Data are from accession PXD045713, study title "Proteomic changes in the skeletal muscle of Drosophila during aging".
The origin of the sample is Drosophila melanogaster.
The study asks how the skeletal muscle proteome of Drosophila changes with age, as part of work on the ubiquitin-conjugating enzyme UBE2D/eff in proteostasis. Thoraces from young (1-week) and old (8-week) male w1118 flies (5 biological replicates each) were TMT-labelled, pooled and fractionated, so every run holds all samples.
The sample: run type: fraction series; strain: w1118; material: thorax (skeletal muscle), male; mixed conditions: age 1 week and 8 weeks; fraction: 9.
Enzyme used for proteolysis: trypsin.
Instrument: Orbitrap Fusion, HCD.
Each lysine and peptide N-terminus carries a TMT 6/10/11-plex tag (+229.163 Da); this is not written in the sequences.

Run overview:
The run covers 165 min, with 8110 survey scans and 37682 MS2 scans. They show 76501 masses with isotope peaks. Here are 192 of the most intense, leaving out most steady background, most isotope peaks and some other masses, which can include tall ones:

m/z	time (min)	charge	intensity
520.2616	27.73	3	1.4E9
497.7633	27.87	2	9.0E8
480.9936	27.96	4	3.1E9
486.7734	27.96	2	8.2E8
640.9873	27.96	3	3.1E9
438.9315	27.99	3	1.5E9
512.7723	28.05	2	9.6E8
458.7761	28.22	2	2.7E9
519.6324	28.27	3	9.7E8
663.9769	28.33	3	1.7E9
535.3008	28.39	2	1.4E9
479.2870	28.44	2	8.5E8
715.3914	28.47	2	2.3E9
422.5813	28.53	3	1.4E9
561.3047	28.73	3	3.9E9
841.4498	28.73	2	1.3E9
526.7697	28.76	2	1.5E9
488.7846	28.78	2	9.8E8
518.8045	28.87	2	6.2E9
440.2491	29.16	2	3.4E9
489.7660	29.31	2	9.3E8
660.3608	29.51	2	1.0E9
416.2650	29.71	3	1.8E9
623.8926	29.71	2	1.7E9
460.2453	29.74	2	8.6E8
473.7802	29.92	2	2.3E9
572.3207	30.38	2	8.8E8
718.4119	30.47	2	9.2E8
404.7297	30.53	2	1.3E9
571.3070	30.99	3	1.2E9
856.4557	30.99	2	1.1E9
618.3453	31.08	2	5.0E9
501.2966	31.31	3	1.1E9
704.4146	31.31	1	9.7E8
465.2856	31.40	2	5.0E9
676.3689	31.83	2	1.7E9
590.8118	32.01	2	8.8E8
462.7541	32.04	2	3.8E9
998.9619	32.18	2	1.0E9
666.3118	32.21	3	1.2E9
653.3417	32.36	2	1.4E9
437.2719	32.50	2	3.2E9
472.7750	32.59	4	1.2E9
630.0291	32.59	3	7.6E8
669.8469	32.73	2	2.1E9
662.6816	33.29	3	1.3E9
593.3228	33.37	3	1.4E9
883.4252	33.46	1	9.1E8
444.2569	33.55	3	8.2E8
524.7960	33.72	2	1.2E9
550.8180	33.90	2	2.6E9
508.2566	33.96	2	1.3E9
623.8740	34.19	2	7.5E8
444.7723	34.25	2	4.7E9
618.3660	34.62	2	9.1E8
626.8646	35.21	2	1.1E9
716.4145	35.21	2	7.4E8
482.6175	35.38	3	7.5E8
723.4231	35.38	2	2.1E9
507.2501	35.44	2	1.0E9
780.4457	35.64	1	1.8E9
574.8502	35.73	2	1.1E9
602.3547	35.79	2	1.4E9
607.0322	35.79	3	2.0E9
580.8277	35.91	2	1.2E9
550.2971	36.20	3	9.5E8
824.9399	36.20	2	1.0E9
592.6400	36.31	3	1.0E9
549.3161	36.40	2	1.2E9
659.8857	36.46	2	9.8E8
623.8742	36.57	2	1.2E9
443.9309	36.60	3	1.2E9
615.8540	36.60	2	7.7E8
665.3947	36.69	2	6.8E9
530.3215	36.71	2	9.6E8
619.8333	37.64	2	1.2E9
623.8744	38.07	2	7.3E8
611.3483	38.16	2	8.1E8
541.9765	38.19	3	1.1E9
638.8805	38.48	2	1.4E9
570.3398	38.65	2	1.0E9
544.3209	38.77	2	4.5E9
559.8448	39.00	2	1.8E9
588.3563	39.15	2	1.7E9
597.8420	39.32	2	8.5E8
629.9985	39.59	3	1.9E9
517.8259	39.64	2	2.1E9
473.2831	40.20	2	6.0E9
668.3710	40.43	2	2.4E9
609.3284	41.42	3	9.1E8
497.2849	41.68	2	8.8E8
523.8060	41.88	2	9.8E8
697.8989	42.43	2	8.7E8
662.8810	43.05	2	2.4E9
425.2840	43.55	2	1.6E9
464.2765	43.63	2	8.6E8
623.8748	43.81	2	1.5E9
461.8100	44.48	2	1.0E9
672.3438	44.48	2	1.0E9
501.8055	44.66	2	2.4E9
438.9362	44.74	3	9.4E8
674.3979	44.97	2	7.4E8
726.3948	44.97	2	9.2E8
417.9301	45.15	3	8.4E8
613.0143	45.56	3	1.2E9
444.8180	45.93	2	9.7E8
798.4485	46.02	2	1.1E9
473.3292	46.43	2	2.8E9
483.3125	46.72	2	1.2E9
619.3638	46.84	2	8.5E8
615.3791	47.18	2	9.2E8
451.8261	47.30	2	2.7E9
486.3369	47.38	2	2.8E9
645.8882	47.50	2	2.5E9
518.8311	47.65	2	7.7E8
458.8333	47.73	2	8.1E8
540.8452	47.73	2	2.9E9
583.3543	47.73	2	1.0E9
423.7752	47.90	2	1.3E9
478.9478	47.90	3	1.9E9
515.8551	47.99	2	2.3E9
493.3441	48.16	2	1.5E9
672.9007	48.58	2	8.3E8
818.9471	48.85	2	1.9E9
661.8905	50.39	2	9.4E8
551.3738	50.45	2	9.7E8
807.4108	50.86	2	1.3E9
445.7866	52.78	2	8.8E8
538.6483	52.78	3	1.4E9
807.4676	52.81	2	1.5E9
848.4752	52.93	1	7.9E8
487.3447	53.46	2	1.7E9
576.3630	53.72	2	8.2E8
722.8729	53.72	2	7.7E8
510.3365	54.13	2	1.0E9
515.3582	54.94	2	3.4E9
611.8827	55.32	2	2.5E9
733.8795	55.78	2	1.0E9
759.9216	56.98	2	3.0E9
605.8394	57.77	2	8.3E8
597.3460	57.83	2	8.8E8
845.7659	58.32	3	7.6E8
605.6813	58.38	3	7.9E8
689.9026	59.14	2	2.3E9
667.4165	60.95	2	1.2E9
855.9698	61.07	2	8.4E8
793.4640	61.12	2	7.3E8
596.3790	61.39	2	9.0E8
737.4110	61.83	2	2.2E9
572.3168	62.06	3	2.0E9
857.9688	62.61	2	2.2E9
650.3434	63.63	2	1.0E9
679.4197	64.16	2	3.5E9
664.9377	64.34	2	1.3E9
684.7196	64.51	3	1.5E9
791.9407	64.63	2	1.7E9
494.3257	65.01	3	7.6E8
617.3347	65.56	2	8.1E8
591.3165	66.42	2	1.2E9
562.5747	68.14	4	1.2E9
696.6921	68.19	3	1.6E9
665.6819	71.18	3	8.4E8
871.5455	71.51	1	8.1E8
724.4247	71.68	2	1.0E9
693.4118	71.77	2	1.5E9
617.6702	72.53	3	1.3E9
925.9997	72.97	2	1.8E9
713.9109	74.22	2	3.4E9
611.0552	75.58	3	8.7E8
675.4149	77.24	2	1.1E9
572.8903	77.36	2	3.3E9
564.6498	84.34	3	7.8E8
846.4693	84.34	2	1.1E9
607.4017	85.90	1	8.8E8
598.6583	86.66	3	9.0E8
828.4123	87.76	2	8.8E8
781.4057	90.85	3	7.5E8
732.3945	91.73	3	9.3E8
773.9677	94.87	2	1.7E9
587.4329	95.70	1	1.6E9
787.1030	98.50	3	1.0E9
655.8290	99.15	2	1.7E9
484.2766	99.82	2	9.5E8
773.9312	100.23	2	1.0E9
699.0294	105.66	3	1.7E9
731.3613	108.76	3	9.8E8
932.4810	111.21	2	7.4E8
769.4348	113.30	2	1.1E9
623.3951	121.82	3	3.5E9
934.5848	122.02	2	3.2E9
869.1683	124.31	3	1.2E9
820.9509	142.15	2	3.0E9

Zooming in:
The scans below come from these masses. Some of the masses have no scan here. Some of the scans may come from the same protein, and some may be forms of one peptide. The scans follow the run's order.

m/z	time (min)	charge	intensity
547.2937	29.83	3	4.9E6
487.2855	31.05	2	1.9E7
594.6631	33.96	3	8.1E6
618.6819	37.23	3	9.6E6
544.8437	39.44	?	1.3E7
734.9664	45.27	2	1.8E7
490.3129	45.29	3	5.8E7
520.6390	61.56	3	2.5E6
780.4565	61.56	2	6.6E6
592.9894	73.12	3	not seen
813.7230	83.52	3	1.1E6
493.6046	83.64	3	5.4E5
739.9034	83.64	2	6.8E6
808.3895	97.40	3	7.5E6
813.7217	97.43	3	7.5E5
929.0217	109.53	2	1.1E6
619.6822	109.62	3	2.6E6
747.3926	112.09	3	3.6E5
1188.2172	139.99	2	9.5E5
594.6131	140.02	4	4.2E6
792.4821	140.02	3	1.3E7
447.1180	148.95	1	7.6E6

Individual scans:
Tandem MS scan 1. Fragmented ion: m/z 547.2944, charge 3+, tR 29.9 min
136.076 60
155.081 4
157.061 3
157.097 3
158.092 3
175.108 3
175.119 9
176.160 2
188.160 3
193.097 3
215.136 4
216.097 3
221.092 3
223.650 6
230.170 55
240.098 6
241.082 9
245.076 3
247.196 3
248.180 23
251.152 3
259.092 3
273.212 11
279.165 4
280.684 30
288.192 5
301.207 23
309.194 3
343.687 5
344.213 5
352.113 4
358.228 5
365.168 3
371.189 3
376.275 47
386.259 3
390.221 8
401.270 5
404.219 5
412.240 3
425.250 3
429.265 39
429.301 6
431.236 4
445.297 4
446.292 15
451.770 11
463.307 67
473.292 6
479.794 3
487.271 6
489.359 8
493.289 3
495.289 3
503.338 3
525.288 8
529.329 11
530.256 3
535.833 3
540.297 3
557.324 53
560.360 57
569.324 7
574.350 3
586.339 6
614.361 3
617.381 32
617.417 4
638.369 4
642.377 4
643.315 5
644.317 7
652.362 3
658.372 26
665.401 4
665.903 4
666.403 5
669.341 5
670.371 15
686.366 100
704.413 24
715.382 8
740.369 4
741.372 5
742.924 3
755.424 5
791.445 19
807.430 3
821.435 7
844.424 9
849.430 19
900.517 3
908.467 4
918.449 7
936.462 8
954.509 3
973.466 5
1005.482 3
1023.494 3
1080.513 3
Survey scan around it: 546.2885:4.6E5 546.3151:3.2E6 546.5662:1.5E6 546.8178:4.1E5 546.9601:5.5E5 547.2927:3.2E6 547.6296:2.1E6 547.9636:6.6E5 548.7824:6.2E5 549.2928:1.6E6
Match: AQQEYSSGPSK - confident
Source protein: Cuticular protein 66D (Cpr66D, Q9VSN3)
Interpreted peaks: y1 = 376.275, y2 = 463.307, y3 = 560.360, y3²⁺ = 280.684, y4 = 617.381, y4²⁺ = 309.194, y5 = 704.413, y6 = 791.445, y7 = 954.509, b1 = 301.207, b2 = 429.265, b3 = 557.324, b4 = 686.366, b5 = 849.430, b6 = 936.462, b7 = 1023.494, b8 = 1080.513, y2-H2O = 445.297, b2-NH3 = 412.240, b3-NH3 = 540.297, b4-NH3 = 669.341, b6-H2O = 918.449, b7-H2O = 1005.482, a1 = 273.212, a2 = 401.270, a3 = 529.329, a4 = 658.372, a5 = 821.435, a6 = 908.467, internal-GP = 155.081, immonium Y = 136.076, cleaved tag = 230.170

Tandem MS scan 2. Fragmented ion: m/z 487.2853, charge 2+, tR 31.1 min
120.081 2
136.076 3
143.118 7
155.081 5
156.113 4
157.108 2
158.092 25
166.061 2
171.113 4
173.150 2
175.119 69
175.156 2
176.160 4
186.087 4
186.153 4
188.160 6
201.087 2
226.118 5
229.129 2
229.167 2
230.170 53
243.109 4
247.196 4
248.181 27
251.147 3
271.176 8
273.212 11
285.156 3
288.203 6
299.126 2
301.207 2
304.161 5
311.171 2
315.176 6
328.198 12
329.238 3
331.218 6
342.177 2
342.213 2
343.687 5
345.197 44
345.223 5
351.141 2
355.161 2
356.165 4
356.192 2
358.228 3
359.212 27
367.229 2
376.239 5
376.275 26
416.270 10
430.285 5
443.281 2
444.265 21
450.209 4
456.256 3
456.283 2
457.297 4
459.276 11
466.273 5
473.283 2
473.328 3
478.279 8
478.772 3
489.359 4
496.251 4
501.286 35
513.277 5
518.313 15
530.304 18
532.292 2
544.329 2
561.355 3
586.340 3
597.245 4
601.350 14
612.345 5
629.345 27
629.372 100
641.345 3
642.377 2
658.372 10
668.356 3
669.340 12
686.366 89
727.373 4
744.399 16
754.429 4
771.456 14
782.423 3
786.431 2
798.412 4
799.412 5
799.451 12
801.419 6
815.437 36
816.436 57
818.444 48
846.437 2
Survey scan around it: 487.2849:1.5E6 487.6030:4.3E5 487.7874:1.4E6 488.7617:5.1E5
Match: DVGQGLR - confident
Source protein: Dementin, isoform H (Dmtn, E1JJ71)
Interpreted peaks: y1 = 175.119, y2 = 288.203, y3 = 345.223, y4 = 473.283, y5 = 530.304, y6 = 629.372, b1 = 345.197, b2 = 444.265, b3 = 501.286, b4 = 629.345, b5 = 686.366, b6 = 799.451, y1-H2O = 157.108, y1-NH3 = 158.092, y2-NH3 = 271.176, y3-NH3 = 328.198, y4-NH3 = 456.256, y5-NH3 = 513.277, y6-NH3 = 612.345, b5-H2O = 668.356, b5-NH3 = 669.340, b6-NH3 = 782.423, a2 = 416.270, a4 = 601.350, a5 = 658.372, a6 = 771.456, prec-H2O²⁺ = 478.279, prec-NH3²⁺ = 478.772, internal-GL-CO = 143.118, internal-GL = 171.113, internal-GQ = 186.087, internal-GQG = 243.109, internal-VGQ = 285.156, internal-VGQG = 342.177, internal-GQGL = 356.192, cleaved tag = 230.170

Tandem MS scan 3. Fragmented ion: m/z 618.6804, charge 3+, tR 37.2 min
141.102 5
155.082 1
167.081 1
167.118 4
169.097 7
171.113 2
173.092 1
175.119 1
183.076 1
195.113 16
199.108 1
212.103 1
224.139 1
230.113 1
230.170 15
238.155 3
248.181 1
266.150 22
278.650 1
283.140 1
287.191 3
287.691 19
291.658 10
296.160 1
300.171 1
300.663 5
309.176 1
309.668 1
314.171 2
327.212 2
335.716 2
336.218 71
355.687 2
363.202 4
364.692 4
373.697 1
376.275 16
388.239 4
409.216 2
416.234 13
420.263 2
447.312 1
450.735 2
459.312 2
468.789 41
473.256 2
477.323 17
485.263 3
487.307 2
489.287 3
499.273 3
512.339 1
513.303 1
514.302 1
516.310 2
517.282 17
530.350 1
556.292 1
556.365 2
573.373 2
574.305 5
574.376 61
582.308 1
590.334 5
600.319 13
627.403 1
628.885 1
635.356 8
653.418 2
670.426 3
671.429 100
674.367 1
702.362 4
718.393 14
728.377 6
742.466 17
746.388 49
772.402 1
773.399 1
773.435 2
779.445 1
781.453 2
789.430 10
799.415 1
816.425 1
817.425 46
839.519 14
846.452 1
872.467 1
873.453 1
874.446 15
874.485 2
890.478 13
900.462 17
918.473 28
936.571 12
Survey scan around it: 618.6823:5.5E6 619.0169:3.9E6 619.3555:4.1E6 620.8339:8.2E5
Match: GETTQATPPAPPTK - fairly confident
Source protein: Caprin homolog (Capr, Q9I7D3)
Interpreted peaks: y1 = 376.275, y2 = 477.323, y3 = 574.376, y3²⁺ = 287.691, y4 = 671.429, y4²⁺ = 336.218, y5 = 742.466, y6 = 839.519, y6²⁺ = 420.263, y7 = 936.571, y7²⁺ = 468.789, b1 = 287.191, b2 = 416.234, b3 = 517.282, b5 = 746.388, b6 = 817.425, b7 = 918.473, y2-H2O = 459.312, y3-H2O = 556.365, y4-H2O = 653.418, y4-H2O²⁺ = 327.212, b3-H2O = 499.273, b4-H2O = 600.319, b5-H2O = 728.377, b6-H2O = 799.415, b7-H2O = 900.462, a2 = 388.239, a3 = 489.287, a5 = 718.393, a6 = 789.430, a7 = 890.478, internal-PA-CO = 141.102, internal-AT-H2O = 155.082, internal-PP-CO = 167.118, internal-PA = 169.097, internal-TP-CO = 171.113, internal-AT = 173.092, internal-PP = 195.113, internal-TP = 199.108, internal-TQ-H2O = 212.103, internal-TQ = 230.113, internal-PPA = 266.150, internal-TPP = 296.160, internal-PPAP = 363.202, cleaved tag = 230.170

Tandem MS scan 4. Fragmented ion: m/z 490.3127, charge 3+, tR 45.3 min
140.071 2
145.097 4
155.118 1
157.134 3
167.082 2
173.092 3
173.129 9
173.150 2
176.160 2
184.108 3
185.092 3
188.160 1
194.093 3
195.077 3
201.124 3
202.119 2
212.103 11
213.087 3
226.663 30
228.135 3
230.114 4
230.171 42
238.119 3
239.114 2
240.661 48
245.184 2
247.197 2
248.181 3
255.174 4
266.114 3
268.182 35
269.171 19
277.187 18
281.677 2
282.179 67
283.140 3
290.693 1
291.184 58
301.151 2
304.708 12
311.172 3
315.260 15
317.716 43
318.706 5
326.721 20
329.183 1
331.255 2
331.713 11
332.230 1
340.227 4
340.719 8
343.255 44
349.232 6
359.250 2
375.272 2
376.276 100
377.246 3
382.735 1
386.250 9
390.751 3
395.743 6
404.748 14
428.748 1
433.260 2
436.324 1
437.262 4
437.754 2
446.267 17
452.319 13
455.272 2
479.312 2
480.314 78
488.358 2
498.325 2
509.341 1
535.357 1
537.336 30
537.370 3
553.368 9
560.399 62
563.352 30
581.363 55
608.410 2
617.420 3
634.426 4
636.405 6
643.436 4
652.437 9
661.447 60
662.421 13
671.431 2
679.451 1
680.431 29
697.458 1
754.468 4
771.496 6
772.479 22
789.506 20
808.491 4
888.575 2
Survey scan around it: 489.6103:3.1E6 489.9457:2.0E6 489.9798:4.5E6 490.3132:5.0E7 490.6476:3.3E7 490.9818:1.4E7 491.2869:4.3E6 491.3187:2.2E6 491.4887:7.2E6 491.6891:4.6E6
Match: LHTVQTALK - confident
Source protein: RE74585p (Dmel\CG9775, Q9VN39)
Interpreted peaks: y1 = 376.276, y2²⁺ = 245.184, y3 = 560.399, y4 = 661.447, y5 = 789.506, y6 = 888.575, b1 = 343.255, b2 = 480.314, b2²⁺ = 240.661, b3 = 581.363, b3²⁺ = 291.184, b4 = 680.431, b4²⁺ = 340.719, b5 = 808.491, b5²⁺ = 404.748, b6²⁺ = 455.272, y1-NH3 = 359.250, y4-H2O = 643.436, y5-H2O = 771.496, y5-NH3 = 772.479, y5-H2O²⁺ = 386.250, b3-H2O = 563.352, b3-H2O²⁺ = 282.179, b4-H2O = 662.421, b4-H2O²⁺ = 331.713, b5-H2O²⁺ = 395.743, b6-H2O²⁺ = 446.267, a1 = 315.260, a2 = 452.319, a3 = 553.368, a4 = 652.437, internal-TA-CO = 145.097, internal-TA = 173.092, internal-TV-CO = 173.129, internal-TV = 201.124, internal-QT-CO = 202.119, internal-QT-H2O = 212.103, internal-VQ = 228.135, internal-QT = 230.114, internal-HT = 239.114, internal-QTA-H2O = 283.140, internal-QTA = 301.151, internal-TVQ-H2O = 311.172, internal-TVQ = 329.183, cleaved tag = 230.171

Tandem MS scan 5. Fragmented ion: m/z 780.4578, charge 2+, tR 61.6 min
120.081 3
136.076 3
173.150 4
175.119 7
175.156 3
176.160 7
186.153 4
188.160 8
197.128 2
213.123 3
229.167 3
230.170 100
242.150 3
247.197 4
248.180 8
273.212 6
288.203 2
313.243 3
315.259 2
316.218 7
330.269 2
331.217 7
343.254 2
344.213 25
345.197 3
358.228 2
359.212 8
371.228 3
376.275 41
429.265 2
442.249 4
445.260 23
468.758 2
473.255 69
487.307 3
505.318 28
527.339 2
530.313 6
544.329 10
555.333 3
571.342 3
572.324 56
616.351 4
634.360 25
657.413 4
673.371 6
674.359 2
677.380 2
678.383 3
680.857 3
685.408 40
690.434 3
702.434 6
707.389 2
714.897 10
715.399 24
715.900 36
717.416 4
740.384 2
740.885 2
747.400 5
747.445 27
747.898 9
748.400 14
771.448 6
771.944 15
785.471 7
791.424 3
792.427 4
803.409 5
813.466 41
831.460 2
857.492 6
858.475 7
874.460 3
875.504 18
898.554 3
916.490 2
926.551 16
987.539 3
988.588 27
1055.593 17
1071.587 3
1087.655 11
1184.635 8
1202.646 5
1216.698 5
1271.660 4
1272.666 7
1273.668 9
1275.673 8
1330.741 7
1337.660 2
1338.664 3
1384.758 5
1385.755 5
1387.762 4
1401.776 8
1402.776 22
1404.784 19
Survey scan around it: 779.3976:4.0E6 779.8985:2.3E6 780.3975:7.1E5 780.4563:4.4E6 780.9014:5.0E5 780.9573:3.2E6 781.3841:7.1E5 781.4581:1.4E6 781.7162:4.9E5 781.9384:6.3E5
Match: NEVLQLEEK - confident
Source protein: GH08941p (qsm, Q7K3W4)
Interpreted peaks: y1 = 376.275, y2 = 505.318, y3 = 634.360, y4 = 747.445, y5 = 875.504, y6 = 988.588, y7 = 1087.655, y7²⁺ = 544.329, y8 = 1216.698, b1 = 344.213, b2 = 473.255, b3 = 572.324, b4 = 685.408, b5 = 813.466, b6 = 926.551, b7 = 1055.593, b8 = 1184.635, y2-H2O = 487.307, y3-H2O = 616.351, y5-H2O = 857.492, y5-NH3 = 858.475, a1 = 316.218, a2 = 445.260, a4 = 657.413, a5 = 785.471, a6 = 898.554, prec-H2O²⁺ = 771.448, prec-NH3²⁺ = 771.944, internal-LQ = 242.150, cleaved tag = 230.170

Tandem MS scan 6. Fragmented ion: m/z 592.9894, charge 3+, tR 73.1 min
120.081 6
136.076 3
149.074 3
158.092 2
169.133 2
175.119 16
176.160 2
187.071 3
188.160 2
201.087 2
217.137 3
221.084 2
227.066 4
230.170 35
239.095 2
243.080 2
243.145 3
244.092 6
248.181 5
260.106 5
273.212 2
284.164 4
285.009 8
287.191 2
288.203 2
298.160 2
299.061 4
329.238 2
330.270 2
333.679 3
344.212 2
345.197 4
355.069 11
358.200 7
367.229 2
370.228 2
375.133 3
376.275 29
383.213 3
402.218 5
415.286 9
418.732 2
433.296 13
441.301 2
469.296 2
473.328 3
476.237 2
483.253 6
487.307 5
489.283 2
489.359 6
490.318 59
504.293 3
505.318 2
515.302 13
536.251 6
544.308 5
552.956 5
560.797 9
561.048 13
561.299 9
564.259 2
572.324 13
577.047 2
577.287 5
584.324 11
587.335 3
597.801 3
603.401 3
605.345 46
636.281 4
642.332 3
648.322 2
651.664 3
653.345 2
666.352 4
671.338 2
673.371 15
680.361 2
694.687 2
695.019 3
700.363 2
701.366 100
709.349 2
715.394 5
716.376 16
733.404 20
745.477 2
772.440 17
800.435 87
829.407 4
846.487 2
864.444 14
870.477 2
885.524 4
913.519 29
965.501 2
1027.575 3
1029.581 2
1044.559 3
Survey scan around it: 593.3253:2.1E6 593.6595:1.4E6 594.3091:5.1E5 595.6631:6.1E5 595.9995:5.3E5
Match: DGIGEVIMQDGGK - confident
Source protein: Intermembrane lipid transfer protein Vps13 (Vps13, A1Z713)
Interpreted peaks: y1 = 376.275, y2 = 433.296, y3 = 490.318, y4 = 605.345, y5 = 733.404, y6 = 864.444, b1 = 345.197, b2 = 402.218, b3 = 515.302, b4 = 572.324, b5 = 701.366, b6 = 800.435, b7 = 913.519, b8 = 1044.559, y2-H2O = 415.286, y4-H2O = 587.335, y5-H2O = 715.394, y5-NH3 = 716.376, y5-H2O²⁺ = 358.200, a3 = 487.307, a5 = 673.371, a6 = 772.440, a7 = 885.524, internal-GE = 187.071, internal-QD = 244.092, internal-MQ = 260.106, internal-MQD = 375.133, cleaved tag = 230.170

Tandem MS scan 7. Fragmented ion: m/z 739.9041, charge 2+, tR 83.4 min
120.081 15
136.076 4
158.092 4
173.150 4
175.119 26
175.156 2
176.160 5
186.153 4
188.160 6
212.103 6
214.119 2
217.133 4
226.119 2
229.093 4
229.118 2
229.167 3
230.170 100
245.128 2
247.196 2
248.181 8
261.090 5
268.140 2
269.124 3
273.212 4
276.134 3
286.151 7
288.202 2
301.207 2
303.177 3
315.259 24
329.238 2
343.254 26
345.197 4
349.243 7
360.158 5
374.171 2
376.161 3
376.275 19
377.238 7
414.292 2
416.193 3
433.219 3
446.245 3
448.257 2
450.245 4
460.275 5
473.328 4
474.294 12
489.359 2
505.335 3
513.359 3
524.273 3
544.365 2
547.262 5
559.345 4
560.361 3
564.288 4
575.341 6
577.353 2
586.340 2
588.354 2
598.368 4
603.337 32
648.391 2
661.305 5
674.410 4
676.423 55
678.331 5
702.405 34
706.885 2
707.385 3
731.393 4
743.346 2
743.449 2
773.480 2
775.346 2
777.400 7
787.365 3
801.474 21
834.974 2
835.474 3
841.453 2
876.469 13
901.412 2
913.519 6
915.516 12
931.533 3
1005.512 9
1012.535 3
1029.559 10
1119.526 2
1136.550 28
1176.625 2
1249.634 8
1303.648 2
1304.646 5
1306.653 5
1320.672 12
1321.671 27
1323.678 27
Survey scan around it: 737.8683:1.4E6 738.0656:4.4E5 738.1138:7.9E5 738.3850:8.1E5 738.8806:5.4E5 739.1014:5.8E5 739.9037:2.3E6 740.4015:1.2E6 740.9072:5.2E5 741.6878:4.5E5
Match: IMEVVNNFQR - confident
Source protein: Intermembrane lipid transfer protein Vps13 (Vps13, A1Z713)
Interpreted peaks: y1 = 175.119, y2 = 303.177, y3 = 450.245, y4 = 564.288, y5 = 678.331, y6 = 777.400, y7 = 876.469, y8 = 1005.512, y9 = 1136.550, b1 = 343.254, b2 = 474.294, b3 = 603.337, b4 = 702.405, b5 = 801.474, b6 = 915.516, b7 = 1029.559, b8 = 1176.625, y1-NH3 = 158.092, y2-NH3 = 286.151, y3-NH3 = 433.219, y4-NH3 = 547.262, y5-NH3 = 661.305, y9-NH3 = 1119.526, b7-NH3 = 1012.535, a1 = 315.259, a3 = 575.341, a4 = 674.410, a5 = 773.480, prec-NH3²⁺ = 731.393, internal-VN = 214.119, internal-NN = 229.093, internal-EV = 229.118, internal-ME = 261.090, internal-FQ = 276.134, internal-MEV = 360.158, internal-NNF = 376.161, immonium F = 120.081, cleaved tag = 230.170

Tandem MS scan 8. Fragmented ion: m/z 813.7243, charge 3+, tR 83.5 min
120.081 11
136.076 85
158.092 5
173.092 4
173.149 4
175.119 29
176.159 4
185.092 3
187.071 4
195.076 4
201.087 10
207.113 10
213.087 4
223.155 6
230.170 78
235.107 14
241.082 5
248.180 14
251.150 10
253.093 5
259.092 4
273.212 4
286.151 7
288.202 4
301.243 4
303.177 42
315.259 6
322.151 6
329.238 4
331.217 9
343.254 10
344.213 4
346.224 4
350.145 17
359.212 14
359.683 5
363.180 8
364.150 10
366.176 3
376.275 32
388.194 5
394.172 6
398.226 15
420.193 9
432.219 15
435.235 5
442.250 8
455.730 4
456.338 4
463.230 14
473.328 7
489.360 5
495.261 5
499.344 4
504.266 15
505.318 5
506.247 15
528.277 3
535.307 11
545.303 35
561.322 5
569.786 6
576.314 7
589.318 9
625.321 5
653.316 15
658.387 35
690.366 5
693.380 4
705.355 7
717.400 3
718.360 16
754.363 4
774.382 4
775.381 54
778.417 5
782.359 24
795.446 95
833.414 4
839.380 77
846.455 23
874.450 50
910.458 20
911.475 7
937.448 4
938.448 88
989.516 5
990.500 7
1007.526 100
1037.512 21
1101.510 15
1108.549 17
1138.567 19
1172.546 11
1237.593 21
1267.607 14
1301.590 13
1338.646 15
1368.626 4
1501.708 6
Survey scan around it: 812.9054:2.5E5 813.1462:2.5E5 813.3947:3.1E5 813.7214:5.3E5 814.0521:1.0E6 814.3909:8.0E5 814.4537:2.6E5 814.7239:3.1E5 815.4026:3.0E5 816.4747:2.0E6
Match: EM(ox)FEGVYAEMPDHLIEQR - confident
Source protein: 2-oxoisovalerate dehydrogenase subunit alpha (Bckdha, Q9VHB8)
Interpreted peaks: y1 = 175.119, y2 = 303.177, y3 = 432.219, y4 = 545.303, y5 = 658.387, y6 = 795.446, y6²⁺ = 398.226, y8 = 1007.526, y8²⁺ = 504.266, y9 = 1138.567, y9²⁺ = 569.786, y10 = 1267.607, y11 = 1338.646, y12 = 1501.708, b1 = 359.212, b2 = 506.247, b3 = 653.316, b4 = 782.359, b5 = 839.380, b6 = 938.448, b7 = 1101.510, b8 = 1172.546, b9 = 1301.590, y1-NH3 = 158.092, y2-NH3 = 286.151, y4-NH3 = 528.277, y6-NH3 = 778.417, y8-H2O = 989.516, y8-NH3 = 990.500, y8-H2O²⁺ = 495.261, b2-CH4SO = 442.250, b3-CH4SO = 589.318, b4-CH4SO = 718.360, b5-CH4SO = 775.381, b6-CH4SO = 874.450, b7-CH4SO = 1037.512, b8-CH4SO = 1108.549, b9-CH4SO = 1237.593, b10-CH4SO = 1368.626, a1 = 331.217, a3 = 625.321, a4 = 754.363, a6 = 910.458, internal-AE-CO = 173.092, internal-PD-CO = 185.092, internal-EG = 187.071, internal-AE = 201.087, internal-YA-CO = 207.113, internal-PD = 213.087, internal-HL-CO = 223.155, internal-YA = 235.107, internal-HL = 251.150, internal-DH = 253.093, internal-PDH = 350.145, internal-YAE = 364.150, internal-DHL = 366.176, internal-PDHL = 463.230, internal-PDHLI = 576.314, internal-PDHLIE = 705.355, immonium F = 120.081, immonium Y = 136.076, cleaved tag = 230.170

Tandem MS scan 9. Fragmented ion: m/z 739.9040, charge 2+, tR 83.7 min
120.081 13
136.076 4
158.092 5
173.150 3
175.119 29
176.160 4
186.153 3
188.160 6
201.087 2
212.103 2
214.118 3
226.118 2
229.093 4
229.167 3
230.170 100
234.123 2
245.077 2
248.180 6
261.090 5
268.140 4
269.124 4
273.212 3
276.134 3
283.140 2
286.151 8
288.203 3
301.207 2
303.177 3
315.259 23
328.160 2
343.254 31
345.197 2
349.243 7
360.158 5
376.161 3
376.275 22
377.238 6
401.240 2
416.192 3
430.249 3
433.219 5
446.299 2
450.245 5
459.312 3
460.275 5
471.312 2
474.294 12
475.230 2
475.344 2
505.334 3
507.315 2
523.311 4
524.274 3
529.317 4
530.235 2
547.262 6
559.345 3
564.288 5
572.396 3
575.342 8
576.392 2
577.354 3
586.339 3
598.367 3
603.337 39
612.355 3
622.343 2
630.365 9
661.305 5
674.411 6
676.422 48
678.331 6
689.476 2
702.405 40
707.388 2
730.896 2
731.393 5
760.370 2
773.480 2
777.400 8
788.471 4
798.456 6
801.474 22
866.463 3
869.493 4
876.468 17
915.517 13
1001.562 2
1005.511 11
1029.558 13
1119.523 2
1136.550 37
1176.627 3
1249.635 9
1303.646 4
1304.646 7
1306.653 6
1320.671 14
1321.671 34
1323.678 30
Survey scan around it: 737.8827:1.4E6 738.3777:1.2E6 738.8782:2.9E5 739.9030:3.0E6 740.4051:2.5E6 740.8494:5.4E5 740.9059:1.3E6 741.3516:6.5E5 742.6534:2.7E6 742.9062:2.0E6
Same precursor as scan 7 and at about the same time. The peaks in common include scan 7's y2, y3, y4, y5, y6, y7, y8 and y9.
Match: IMEVVNNFQR - confident
Source protein: Intermembrane lipid transfer protein Vps13 (Vps13, A1Z713)
Interpreted peaks: y1 = 175.119, y2 = 303.177, y3 = 450.245, y4 = 564.288, y5 = 678.331, y6 = 777.400, y7 = 876.468, y8 = 1005.511, y9 = 1136.550, b1 = 343.254, b2 = 474.294, b3 = 603.337, b4 = 702.405, b5 = 801.474, b6 = 915.517, b7 = 1029.558, b8 = 1176.627, y1-NH3 = 158.092, y2-NH3 = 286.151, y3-NH3 = 433.219, y4-NH3 = 547.262, y5-NH3 = 661.305, y6-NH3 = 760.370, y9-NH3 = 1119.523, a1 = 315.259, a2 = 446.299, a3 = 575.342, a4 = 674.411, a5 = 773.480, a7 = 1001.562, prec-H2O²⁺ = 730.896, prec-NH3²⁺ = 731.393, internal-VN = 214.118, internal-NN = 229.093, internal-ME = 261.090, internal-FQ = 276.134, internal-VNN = 328.160, internal-MEV = 360.158, internal-NNF = 376.161, internal-VNNF = 475.230, immonium F = 120.081, cleaved tag = 230.170

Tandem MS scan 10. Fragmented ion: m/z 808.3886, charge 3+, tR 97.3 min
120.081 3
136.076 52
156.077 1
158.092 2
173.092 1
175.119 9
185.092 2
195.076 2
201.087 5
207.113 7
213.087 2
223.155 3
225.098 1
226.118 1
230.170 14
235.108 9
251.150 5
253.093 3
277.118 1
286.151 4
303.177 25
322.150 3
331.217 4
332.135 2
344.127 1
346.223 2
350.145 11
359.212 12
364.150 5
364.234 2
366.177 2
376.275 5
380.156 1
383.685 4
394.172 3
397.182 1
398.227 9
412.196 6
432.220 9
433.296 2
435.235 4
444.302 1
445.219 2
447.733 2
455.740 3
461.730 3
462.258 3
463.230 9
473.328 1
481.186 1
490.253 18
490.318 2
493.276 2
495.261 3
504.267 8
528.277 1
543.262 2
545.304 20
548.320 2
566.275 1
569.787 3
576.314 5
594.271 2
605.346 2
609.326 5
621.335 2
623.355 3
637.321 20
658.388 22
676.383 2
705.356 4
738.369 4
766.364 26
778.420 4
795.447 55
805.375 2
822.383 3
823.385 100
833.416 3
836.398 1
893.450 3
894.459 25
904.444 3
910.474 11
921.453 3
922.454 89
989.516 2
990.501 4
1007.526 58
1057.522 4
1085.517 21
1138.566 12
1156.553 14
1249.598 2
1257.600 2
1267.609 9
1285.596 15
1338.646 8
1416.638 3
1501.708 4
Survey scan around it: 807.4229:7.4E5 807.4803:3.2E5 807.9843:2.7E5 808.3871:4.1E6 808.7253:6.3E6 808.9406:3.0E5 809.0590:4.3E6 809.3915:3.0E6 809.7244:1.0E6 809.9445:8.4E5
Relative to scan 8, the neutral mass is about 16.01 Da lighter. Recurring here: scan 8's y6²⁺, y8, y8²⁺, y9, y9²⁺, y10, y11 and y12. Shifted by that mass: that scan's b2 to 490.253, b3 to 637.321, b4 to 766.364, b5 to 823.385, b6 to 922.454.
Match: EMFEGVYAEMPDHLIEQR - confident
Source protein: 2-oxoisovalerate dehydrogenase subunit alpha (Bckdha, Q9VHB8)
Interpreted peaks: y1 = 175.119, y2 = 303.177, y3 = 432.220, y4 = 545.304, y5 = 658.388, y6 = 795.447, y6²⁺ = 398.227, y7 = 910.474, y7²⁺ = 455.740, y8 = 1007.526, y8²⁺ = 504.267, y9 = 1138.566, y9²⁺ = 569.787, y10 = 1267.609, y11 = 1338.646, y12 = 1501.708, b1 = 359.212, b2 = 490.253, b3 = 637.321, b4 = 766.364, b5 = 823.385, b6 = 922.454, b7 = 1085.517, b8 = 1156.553, b9 = 1285.596, b10 = 1416.638, y1-NH3 = 158.092, y2-NH3 = 286.151, y4-NH3 = 528.277, y6-NH3 = 778.420, y7-NH3 = 893.450, y8-H2O = 989.516, y8-NH3 = 990.501, y8-H2O²⁺ = 495.261, y10-H2O = 1249.598, b5-H2O = 805.375, b6-H2O = 904.444, a1 = 331.217, a2 = 462.258, a3 = 609.326, a4 = 738.369, a6 = 894.459, a7 = 1057.522, a9 = 1257.600, internal-AE-CO = 173.092, internal-PD-CO = 185.092, internal-AE = 201.087, internal-YA-CO = 207.113, internal-PD = 213.087, internal-HL-CO = 223.155, internal-DH-CO = 225.098, internal-YA = 235.108, internal-HL = 251.150, internal-DH = 253.093, internal-FE = 277.118, internal-MPD = 344.127, internal-PDH = 350.145, internal-YAE = 364.150, internal-HLI = 364.234, internal-DHL = 366.177, internal-PDHL = 463.230, internal-MPDH = 481.186, internal-HLIE = 493.276, internal-PDHLI = 576.314, internal-PDHLIE = 705.356, immonium F = 120.081, immonium Y = 136.076, cleaved tag = 230.170

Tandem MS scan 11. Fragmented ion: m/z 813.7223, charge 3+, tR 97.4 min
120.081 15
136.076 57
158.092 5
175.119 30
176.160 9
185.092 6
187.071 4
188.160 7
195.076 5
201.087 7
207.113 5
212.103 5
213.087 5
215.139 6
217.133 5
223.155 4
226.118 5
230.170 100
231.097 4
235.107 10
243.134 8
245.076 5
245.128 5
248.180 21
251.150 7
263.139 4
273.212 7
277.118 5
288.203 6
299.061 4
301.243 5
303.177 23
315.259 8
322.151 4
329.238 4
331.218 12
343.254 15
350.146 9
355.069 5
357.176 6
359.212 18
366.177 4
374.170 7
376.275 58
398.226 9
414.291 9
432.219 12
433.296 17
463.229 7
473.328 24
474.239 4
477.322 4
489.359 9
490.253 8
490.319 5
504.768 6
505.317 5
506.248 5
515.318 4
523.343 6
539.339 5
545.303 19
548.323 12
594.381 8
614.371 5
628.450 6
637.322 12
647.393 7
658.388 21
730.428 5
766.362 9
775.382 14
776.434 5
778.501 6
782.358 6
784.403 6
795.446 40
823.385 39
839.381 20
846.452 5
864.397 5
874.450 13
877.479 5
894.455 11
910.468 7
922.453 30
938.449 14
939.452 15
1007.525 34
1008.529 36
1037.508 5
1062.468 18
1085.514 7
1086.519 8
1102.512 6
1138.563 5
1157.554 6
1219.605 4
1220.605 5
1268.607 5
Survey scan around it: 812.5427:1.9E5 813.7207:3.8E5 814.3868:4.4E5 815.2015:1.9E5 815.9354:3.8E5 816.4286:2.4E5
Same precursor as scan 8, but 14 min later. A modification may sit on another residue here, which would move the fragments between the two sites. Recurring here: scan 8's y1, y2, y3, y4, y5, y6, y6²⁺ and y8.
Match: EMFEGVYAEM(ox)PDHLIEQR - fairly confident / EM(ox)FEGVYAEMPDHLIEQR - doubtful
Same sequence; the site is what is uncertain.
Source protein: 2-oxoisovalerate dehydrogenase subunit alpha (Bckdha, Q9VHB8)
Interpreted peaks for the leading candidate: y1 = 175.119, y2 = 303.177, y3 = 432.219, y4 = 545.303, y5 = 658.388, y6 = 795.446, y6²⁺ = 398.226, y7 = 910.468, y8 = 1007.525, b1 = 359.212, b2 = 490.253, b3 = 637.322, b4 = 766.362, b5 = 823.385, b6 = 922.453, b7 = 1085.514, y1-NH3 = 158.092, y10-CH4SO = 1219.605, a1 = 331.218, a6 = 894.455, internal-PDH = 350.146, internal-DHL = 366.177, internal-PDHL = 463.229, immonium F = 120.081, immonium Y = 136.076, cleaved tag = 230.170, y8 M+1 = 1008.529, b7 M+1 = 1086.519, y10-CH4SO M+1 = 1220.605

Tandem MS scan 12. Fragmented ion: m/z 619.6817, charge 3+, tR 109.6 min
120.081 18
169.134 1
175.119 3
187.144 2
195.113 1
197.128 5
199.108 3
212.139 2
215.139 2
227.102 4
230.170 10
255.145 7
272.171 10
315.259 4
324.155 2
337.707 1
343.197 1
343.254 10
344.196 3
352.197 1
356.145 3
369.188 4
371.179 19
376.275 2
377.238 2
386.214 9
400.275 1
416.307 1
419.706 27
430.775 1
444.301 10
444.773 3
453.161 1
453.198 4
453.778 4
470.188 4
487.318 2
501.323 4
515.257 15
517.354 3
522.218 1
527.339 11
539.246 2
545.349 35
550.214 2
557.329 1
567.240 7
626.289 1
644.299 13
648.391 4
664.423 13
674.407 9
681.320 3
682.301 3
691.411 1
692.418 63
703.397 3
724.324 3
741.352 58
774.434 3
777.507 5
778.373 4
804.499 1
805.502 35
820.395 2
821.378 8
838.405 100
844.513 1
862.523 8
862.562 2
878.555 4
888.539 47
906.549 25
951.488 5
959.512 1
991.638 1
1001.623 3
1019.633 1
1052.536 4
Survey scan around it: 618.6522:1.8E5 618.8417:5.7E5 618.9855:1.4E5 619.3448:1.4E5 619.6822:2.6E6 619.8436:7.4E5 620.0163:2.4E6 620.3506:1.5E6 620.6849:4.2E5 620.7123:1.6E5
Match: LTTFLTLPPEENPR - confident
Source protein: Intermembrane lipid transfer protein Vps13 (Vps13, A1Z713)
Interpreted peaks: y1 = 175.119, y2 = 272.171, y3 = 386.214, y4 = 515.257, y5 = 644.299, y6 = 741.352, y6²⁺ = 371.179, y7 = 838.405, y7²⁺ = 419.706, y8 = 951.488, y9 = 1052.536, b1 = 343.254, b2 = 444.301, b3 = 545.349, b4 = 692.418, b5 = 805.502, b6 = 906.549, b7 = 1019.633, y2-NH3 = 255.145, y3-NH3 = 369.188, y5-H2O = 626.289, y6-NH3 = 724.324, y7-H2O = 820.395, y7-NH3 = 821.378, b3-H2O = 527.339, b4-H2O = 674.407, b6-H2O = 888.539, b7-H2O = 1001.623, a1 = 315.259, a2 = 416.307, a3 = 517.354, a4 = 664.423, a5 = 777.507, a6 = 878.555, a7 = 991.638, internal-LT-CO = 187.144, internal-PP = 195.113, internal-LT-H2O = 197.128, internal-PE-CO = 199.108, internal-LT = 215.139, internal-PE = 227.102, internal-PPE = 324.155, internal-PEE = 356.145, internal-PPEE = 453.198, internal-PEEN = 470.188, internal-PPEEN = 567.240, immonium F = 120.081, cleaved tag = 230.170

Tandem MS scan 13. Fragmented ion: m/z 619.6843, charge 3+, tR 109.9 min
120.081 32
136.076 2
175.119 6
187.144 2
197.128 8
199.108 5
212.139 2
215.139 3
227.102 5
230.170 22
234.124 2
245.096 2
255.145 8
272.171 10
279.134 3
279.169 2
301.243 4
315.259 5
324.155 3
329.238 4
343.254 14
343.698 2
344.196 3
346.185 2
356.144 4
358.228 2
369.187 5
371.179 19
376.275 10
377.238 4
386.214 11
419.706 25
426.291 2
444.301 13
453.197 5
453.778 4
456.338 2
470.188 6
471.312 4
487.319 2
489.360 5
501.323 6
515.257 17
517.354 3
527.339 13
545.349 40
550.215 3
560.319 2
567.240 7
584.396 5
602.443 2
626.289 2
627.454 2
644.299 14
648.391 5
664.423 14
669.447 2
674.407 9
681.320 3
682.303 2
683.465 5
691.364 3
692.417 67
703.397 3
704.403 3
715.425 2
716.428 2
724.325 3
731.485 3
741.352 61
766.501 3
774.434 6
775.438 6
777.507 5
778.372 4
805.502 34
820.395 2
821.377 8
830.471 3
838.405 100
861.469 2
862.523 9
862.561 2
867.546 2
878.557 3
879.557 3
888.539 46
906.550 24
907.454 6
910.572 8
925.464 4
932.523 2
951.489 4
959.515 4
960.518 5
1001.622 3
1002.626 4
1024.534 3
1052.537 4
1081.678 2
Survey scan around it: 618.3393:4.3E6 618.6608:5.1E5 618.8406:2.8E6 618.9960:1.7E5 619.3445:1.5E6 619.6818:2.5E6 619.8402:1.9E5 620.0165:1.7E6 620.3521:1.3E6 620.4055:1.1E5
The same precursor as scan 12 and at about the same time. The peaks in common include scan 12's y4, y5, y6, y6²⁺, y7, y7²⁺, y8 and y9.
Match: LTTFLTLPPEENPR - confident
Source protein: Intermembrane lipid transfer protein Vps13 (Vps13, A1Z713)
Interpreted peaks: y1 = 175.119, y2 = 272.171, y3 = 386.214, y4 = 515.257, y5 = 644.299, y6 = 741.352, y6²⁺ = 371.179, y7 = 838.405, y7²⁺ = 419.706, y8 = 951.489, y9 = 1052.537, b1 = 343.254, b2 = 444.301, b3 = 545.349, b4 = 692.417, b5 = 805.502, b6 = 906.550, y2-NH3 = 255.145, y3-NH3 = 369.187, y5-H2O = 626.289, y6-NH3 = 724.325, y7-H2O = 820.395, y7-NH3 = 821.377, b2-H2O = 426.291, b3-H2O = 527.339, b4-H2O = 674.407, b6-H2O = 888.539, b7-H2O = 1001.622, a1 = 315.259, a3 = 517.354, a4 = 664.423, a5 = 777.507, a6 = 878.557, internal-LT-CO = 187.144, internal-LT-H2O = 197.128, internal-PE-CO = 199.108, internal-LT = 215.139, internal-PE = 227.102, internal-PPE = 324.155, internal-PEE = 356.144, internal-PPEE = 453.197, internal-PEEN = 470.188, internal-PPEEN = 567.240, immonium F = 120.081, cleaved tag = 230.170, b7-H2O M+1 = 1002.626

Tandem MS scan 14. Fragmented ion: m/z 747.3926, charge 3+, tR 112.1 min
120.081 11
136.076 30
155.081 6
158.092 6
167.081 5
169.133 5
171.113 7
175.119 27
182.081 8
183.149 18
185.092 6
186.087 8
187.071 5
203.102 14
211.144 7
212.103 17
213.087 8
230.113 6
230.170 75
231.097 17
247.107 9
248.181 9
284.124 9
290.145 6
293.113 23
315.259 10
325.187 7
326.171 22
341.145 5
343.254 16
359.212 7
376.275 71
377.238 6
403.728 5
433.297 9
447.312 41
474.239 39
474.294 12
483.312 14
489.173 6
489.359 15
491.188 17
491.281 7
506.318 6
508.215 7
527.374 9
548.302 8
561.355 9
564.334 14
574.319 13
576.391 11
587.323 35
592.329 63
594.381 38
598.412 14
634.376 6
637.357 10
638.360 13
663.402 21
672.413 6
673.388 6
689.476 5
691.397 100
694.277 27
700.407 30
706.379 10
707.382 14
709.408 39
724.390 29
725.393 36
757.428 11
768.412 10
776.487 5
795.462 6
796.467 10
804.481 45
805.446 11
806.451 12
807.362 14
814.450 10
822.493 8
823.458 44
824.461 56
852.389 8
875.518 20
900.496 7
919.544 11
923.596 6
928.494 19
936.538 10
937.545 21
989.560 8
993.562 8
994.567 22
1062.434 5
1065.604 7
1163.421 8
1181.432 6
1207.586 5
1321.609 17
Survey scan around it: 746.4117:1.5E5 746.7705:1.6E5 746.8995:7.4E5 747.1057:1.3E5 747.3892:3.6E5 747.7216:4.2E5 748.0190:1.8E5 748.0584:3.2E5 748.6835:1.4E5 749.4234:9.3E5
Match: EDLLGGNYDDPLDFAK - fairly confident
Source protein: BRWD3 (BRWD3, Q9VC96)
Interpreted peaks: y1 = 376.275, y2 = 447.312, y3 = 594.381, y4 = 709.408, y5 = 822.493, y6 = 919.544, b1 = 359.212, b2 = 474.239, b3 = 587.323, b4 = 700.407, b5 = 757.428, b6 = 814.450, b7 = 928.494, b10 = 1321.609, y4-H2O = 691.397, y5-H2O = 804.481, a4 = 672.413, a7 = 900.496, internal-DPL = 326.171, immonium F = 120.081, immonium Y = 136.076, cleaved tag = 230.170

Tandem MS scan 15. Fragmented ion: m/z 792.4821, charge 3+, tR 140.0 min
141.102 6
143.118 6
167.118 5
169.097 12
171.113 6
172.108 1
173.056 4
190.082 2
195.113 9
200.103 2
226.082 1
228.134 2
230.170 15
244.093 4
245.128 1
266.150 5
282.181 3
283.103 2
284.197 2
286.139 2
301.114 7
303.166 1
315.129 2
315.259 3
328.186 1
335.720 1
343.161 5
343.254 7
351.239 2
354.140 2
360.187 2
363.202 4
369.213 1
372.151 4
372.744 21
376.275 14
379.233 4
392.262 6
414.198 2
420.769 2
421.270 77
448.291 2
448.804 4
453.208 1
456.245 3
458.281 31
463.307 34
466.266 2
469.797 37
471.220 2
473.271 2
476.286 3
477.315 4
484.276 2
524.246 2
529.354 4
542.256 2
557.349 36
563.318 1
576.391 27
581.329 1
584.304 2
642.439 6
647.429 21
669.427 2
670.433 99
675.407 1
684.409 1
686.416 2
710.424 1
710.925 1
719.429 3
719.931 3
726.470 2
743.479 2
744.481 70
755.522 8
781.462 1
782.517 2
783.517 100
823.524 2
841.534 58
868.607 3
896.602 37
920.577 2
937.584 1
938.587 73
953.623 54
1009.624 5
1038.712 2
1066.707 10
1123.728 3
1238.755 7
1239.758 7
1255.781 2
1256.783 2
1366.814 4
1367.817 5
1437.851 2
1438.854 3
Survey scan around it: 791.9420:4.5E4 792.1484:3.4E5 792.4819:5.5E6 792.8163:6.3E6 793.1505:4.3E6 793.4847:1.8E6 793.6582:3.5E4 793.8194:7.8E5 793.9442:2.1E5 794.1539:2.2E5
Match: IDVLIIGIGDQAPPPALSK - confident
Source protein: NADH dehydrogenase [ubiquinone] 1 alpha subcomplex assembly factor 3 (NdufAF3, Q9W1H9)
Interpreted peaks: y1 = 376.275, y2 = 463.307, y3 = 576.391, y4 = 647.429, y5 = 744.481, y5²⁺ = 372.744, y6 = 841.534, y6²⁺ = 421.270, y7 = 938.587, y7²⁺ = 469.797, y8 = 1009.624, b1 = 343.254, b2 = 458.281, b3 = 557.349, b4 = 670.433, b5 = 783.517, b6 = 896.602, b7 = 953.623, b8 = 1066.707, b9 = 1123.728, b10 = 1238.755, b11 = 1366.814, b12 = 1437.851, y5-H2O = 726.470, y6-H2O = 823.524, y7-H2O = 920.577, a1 = 315.259, a3 = 529.354, a4 = 642.439, a5 = 755.522, a6 = 868.607, a8 = 1038.712, internal-AP-CO = 141.102, internal-IG-CO = 143.118, internal-PP-CO = 167.118, internal-AP = 169.097, internal-IG = 171.113, internal-QA-CO = 172.108, internal-GD = 173.056, internal-PP = 195.113, internal-QA = 200.103, internal-GIG = 228.134, internal-DQ = 244.093, internal-APP = 266.150, internal-PAL = 282.181, internal-IIG = 284.197, internal-IGD = 286.139, internal-GDQ = 301.114, internal-DQA = 315.129, internal-DVL = 328.186, internal-GIGD = 343.161, internal-APPP = 363.202, internal-PALS = 369.213, internal-GDQA = 372.151, internal-PPAL = 379.233, internal-IGDQ = 414.198, internal-PPALS = 466.266, internal-PPPAL = 476.286, internal-PPPALS = 563.318, cleaved tag = 230.170, b10 M+1 = 1239.758, b11 M+1 = 1367.817, b12 M+1 = 1438.854

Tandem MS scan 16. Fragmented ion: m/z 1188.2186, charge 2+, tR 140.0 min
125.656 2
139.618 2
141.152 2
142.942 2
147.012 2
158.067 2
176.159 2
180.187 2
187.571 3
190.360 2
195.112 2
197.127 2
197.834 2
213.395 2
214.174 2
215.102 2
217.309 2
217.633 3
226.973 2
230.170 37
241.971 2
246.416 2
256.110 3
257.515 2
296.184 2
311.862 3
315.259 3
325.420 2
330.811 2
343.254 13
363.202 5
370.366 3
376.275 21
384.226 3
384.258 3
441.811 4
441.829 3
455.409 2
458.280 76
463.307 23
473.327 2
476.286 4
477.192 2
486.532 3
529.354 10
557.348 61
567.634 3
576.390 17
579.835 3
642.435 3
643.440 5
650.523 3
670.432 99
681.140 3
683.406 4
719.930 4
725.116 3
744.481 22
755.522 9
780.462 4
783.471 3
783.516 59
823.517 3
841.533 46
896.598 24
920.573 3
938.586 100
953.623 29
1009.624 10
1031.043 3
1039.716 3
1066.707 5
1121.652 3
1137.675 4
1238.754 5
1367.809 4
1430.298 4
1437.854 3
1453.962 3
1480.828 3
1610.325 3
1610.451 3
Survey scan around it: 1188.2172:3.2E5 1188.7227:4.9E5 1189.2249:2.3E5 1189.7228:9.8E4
Same neutral mass as scan 15, in a different charge state and at about the same time. Shared peaks include scan 15's b12, y1, y2, y3, y5, y6, y7 and y8.
Match: IDVLIIGIGDQAPPPALSK - confident
Source protein: NADH dehydrogenase [ubiquinone] 1 alpha subcomplex assembly factor 3 (NdufAF3, Q9W1H9)
Interpreted peaks: y1 = 376.275, y2 = 463.307, y3 = 576.390, y5 = 744.481, y6 = 841.533, y7 = 938.586, y8 = 1009.624, y9 = 1137.675, b1 = 343.254, b2 = 458.280, b3 = 557.348, b4 = 670.432, b5 = 783.516, b6 = 896.598, b7 = 953.623, b8 = 1066.707, b10 = 1238.754, b12 = 1437.854, y6-H2O = 823.517, y7-H2O = 920.573, a1 = 315.259, a3 = 529.354, a4 = 642.435, a5 = 755.522, internal-PP = 195.112, internal-DV = 215.102, internal-APPP = 363.202, internal-PPPAL = 476.286, cleaved tag = 230.170

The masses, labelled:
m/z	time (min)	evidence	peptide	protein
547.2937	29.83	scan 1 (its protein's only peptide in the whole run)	AQQEYSSGPSK	Cpr66D (rests on one peptide)
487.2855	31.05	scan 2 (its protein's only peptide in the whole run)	DVGQGLR	Dmtn (rests on one peptide)
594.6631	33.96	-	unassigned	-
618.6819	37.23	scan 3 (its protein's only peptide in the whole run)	GETTQATPPAPPTK	Capr (rests on one peptide)
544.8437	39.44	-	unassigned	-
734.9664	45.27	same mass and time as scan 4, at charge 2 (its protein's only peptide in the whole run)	LHTVQTALK	RE74585p (Q9VN39) (rests on one peptide)
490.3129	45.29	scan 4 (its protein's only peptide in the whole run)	LHTVQTALK	RE74585p (Q9VN39) (rests on one peptide)
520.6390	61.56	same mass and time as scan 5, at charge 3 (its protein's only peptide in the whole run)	NEVLQLEEK	qsm (rests on one peptide)
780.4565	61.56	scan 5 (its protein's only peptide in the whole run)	NEVLQLEEK	qsm (rests on one peptide)
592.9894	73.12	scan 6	DGIGEVIMQDGGK	Vps13
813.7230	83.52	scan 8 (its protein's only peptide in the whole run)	EM(ox)FEGVYAEMPDHLIEQR	Bckdha (rests on one peptide)
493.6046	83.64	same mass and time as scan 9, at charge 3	IMEVVNNFQR	Vps13
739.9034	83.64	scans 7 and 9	IMEVVNNFQR	Vps13
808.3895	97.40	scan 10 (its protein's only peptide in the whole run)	EMFEGVYAEMPDHLIEQR	Bckdha (rests on one peptide)
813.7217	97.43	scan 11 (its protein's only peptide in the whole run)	EMFEGVYAEM(ox)PDHLIEQR (site uncertain)	Bckdha (rests on one peptide)
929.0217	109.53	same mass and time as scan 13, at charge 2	LTTFLTLPPEENPR	Vps13
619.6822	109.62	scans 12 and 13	LTTFLTLPPEENPR	Vps13
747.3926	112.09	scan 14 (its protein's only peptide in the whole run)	EDLLGGNYDDPLDFAK	BRWD3 (rests on one peptide)
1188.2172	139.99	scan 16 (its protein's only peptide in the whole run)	IDVLIIGIGDQAPPPALSK	NdufAF3 (rests on one peptide)
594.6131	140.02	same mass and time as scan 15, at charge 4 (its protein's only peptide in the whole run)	IDVLIIGIGDQAPPPALSK	NdufAF3 (rests on one peptide)
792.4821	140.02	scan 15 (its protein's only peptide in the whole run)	IDVLIIGIGDQAPPPALSK	NdufAF3 (rests on one peptide)
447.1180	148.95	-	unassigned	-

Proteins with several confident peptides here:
- Scans 6, 7, 9, 12 and 13: 3 peptides of Intermembrane lipid transfer protein Vps13 (Vps13, A1Z713). These scans cover residues 1028-1037, 1567-1580 and 2616-2628 of its 3321 residues.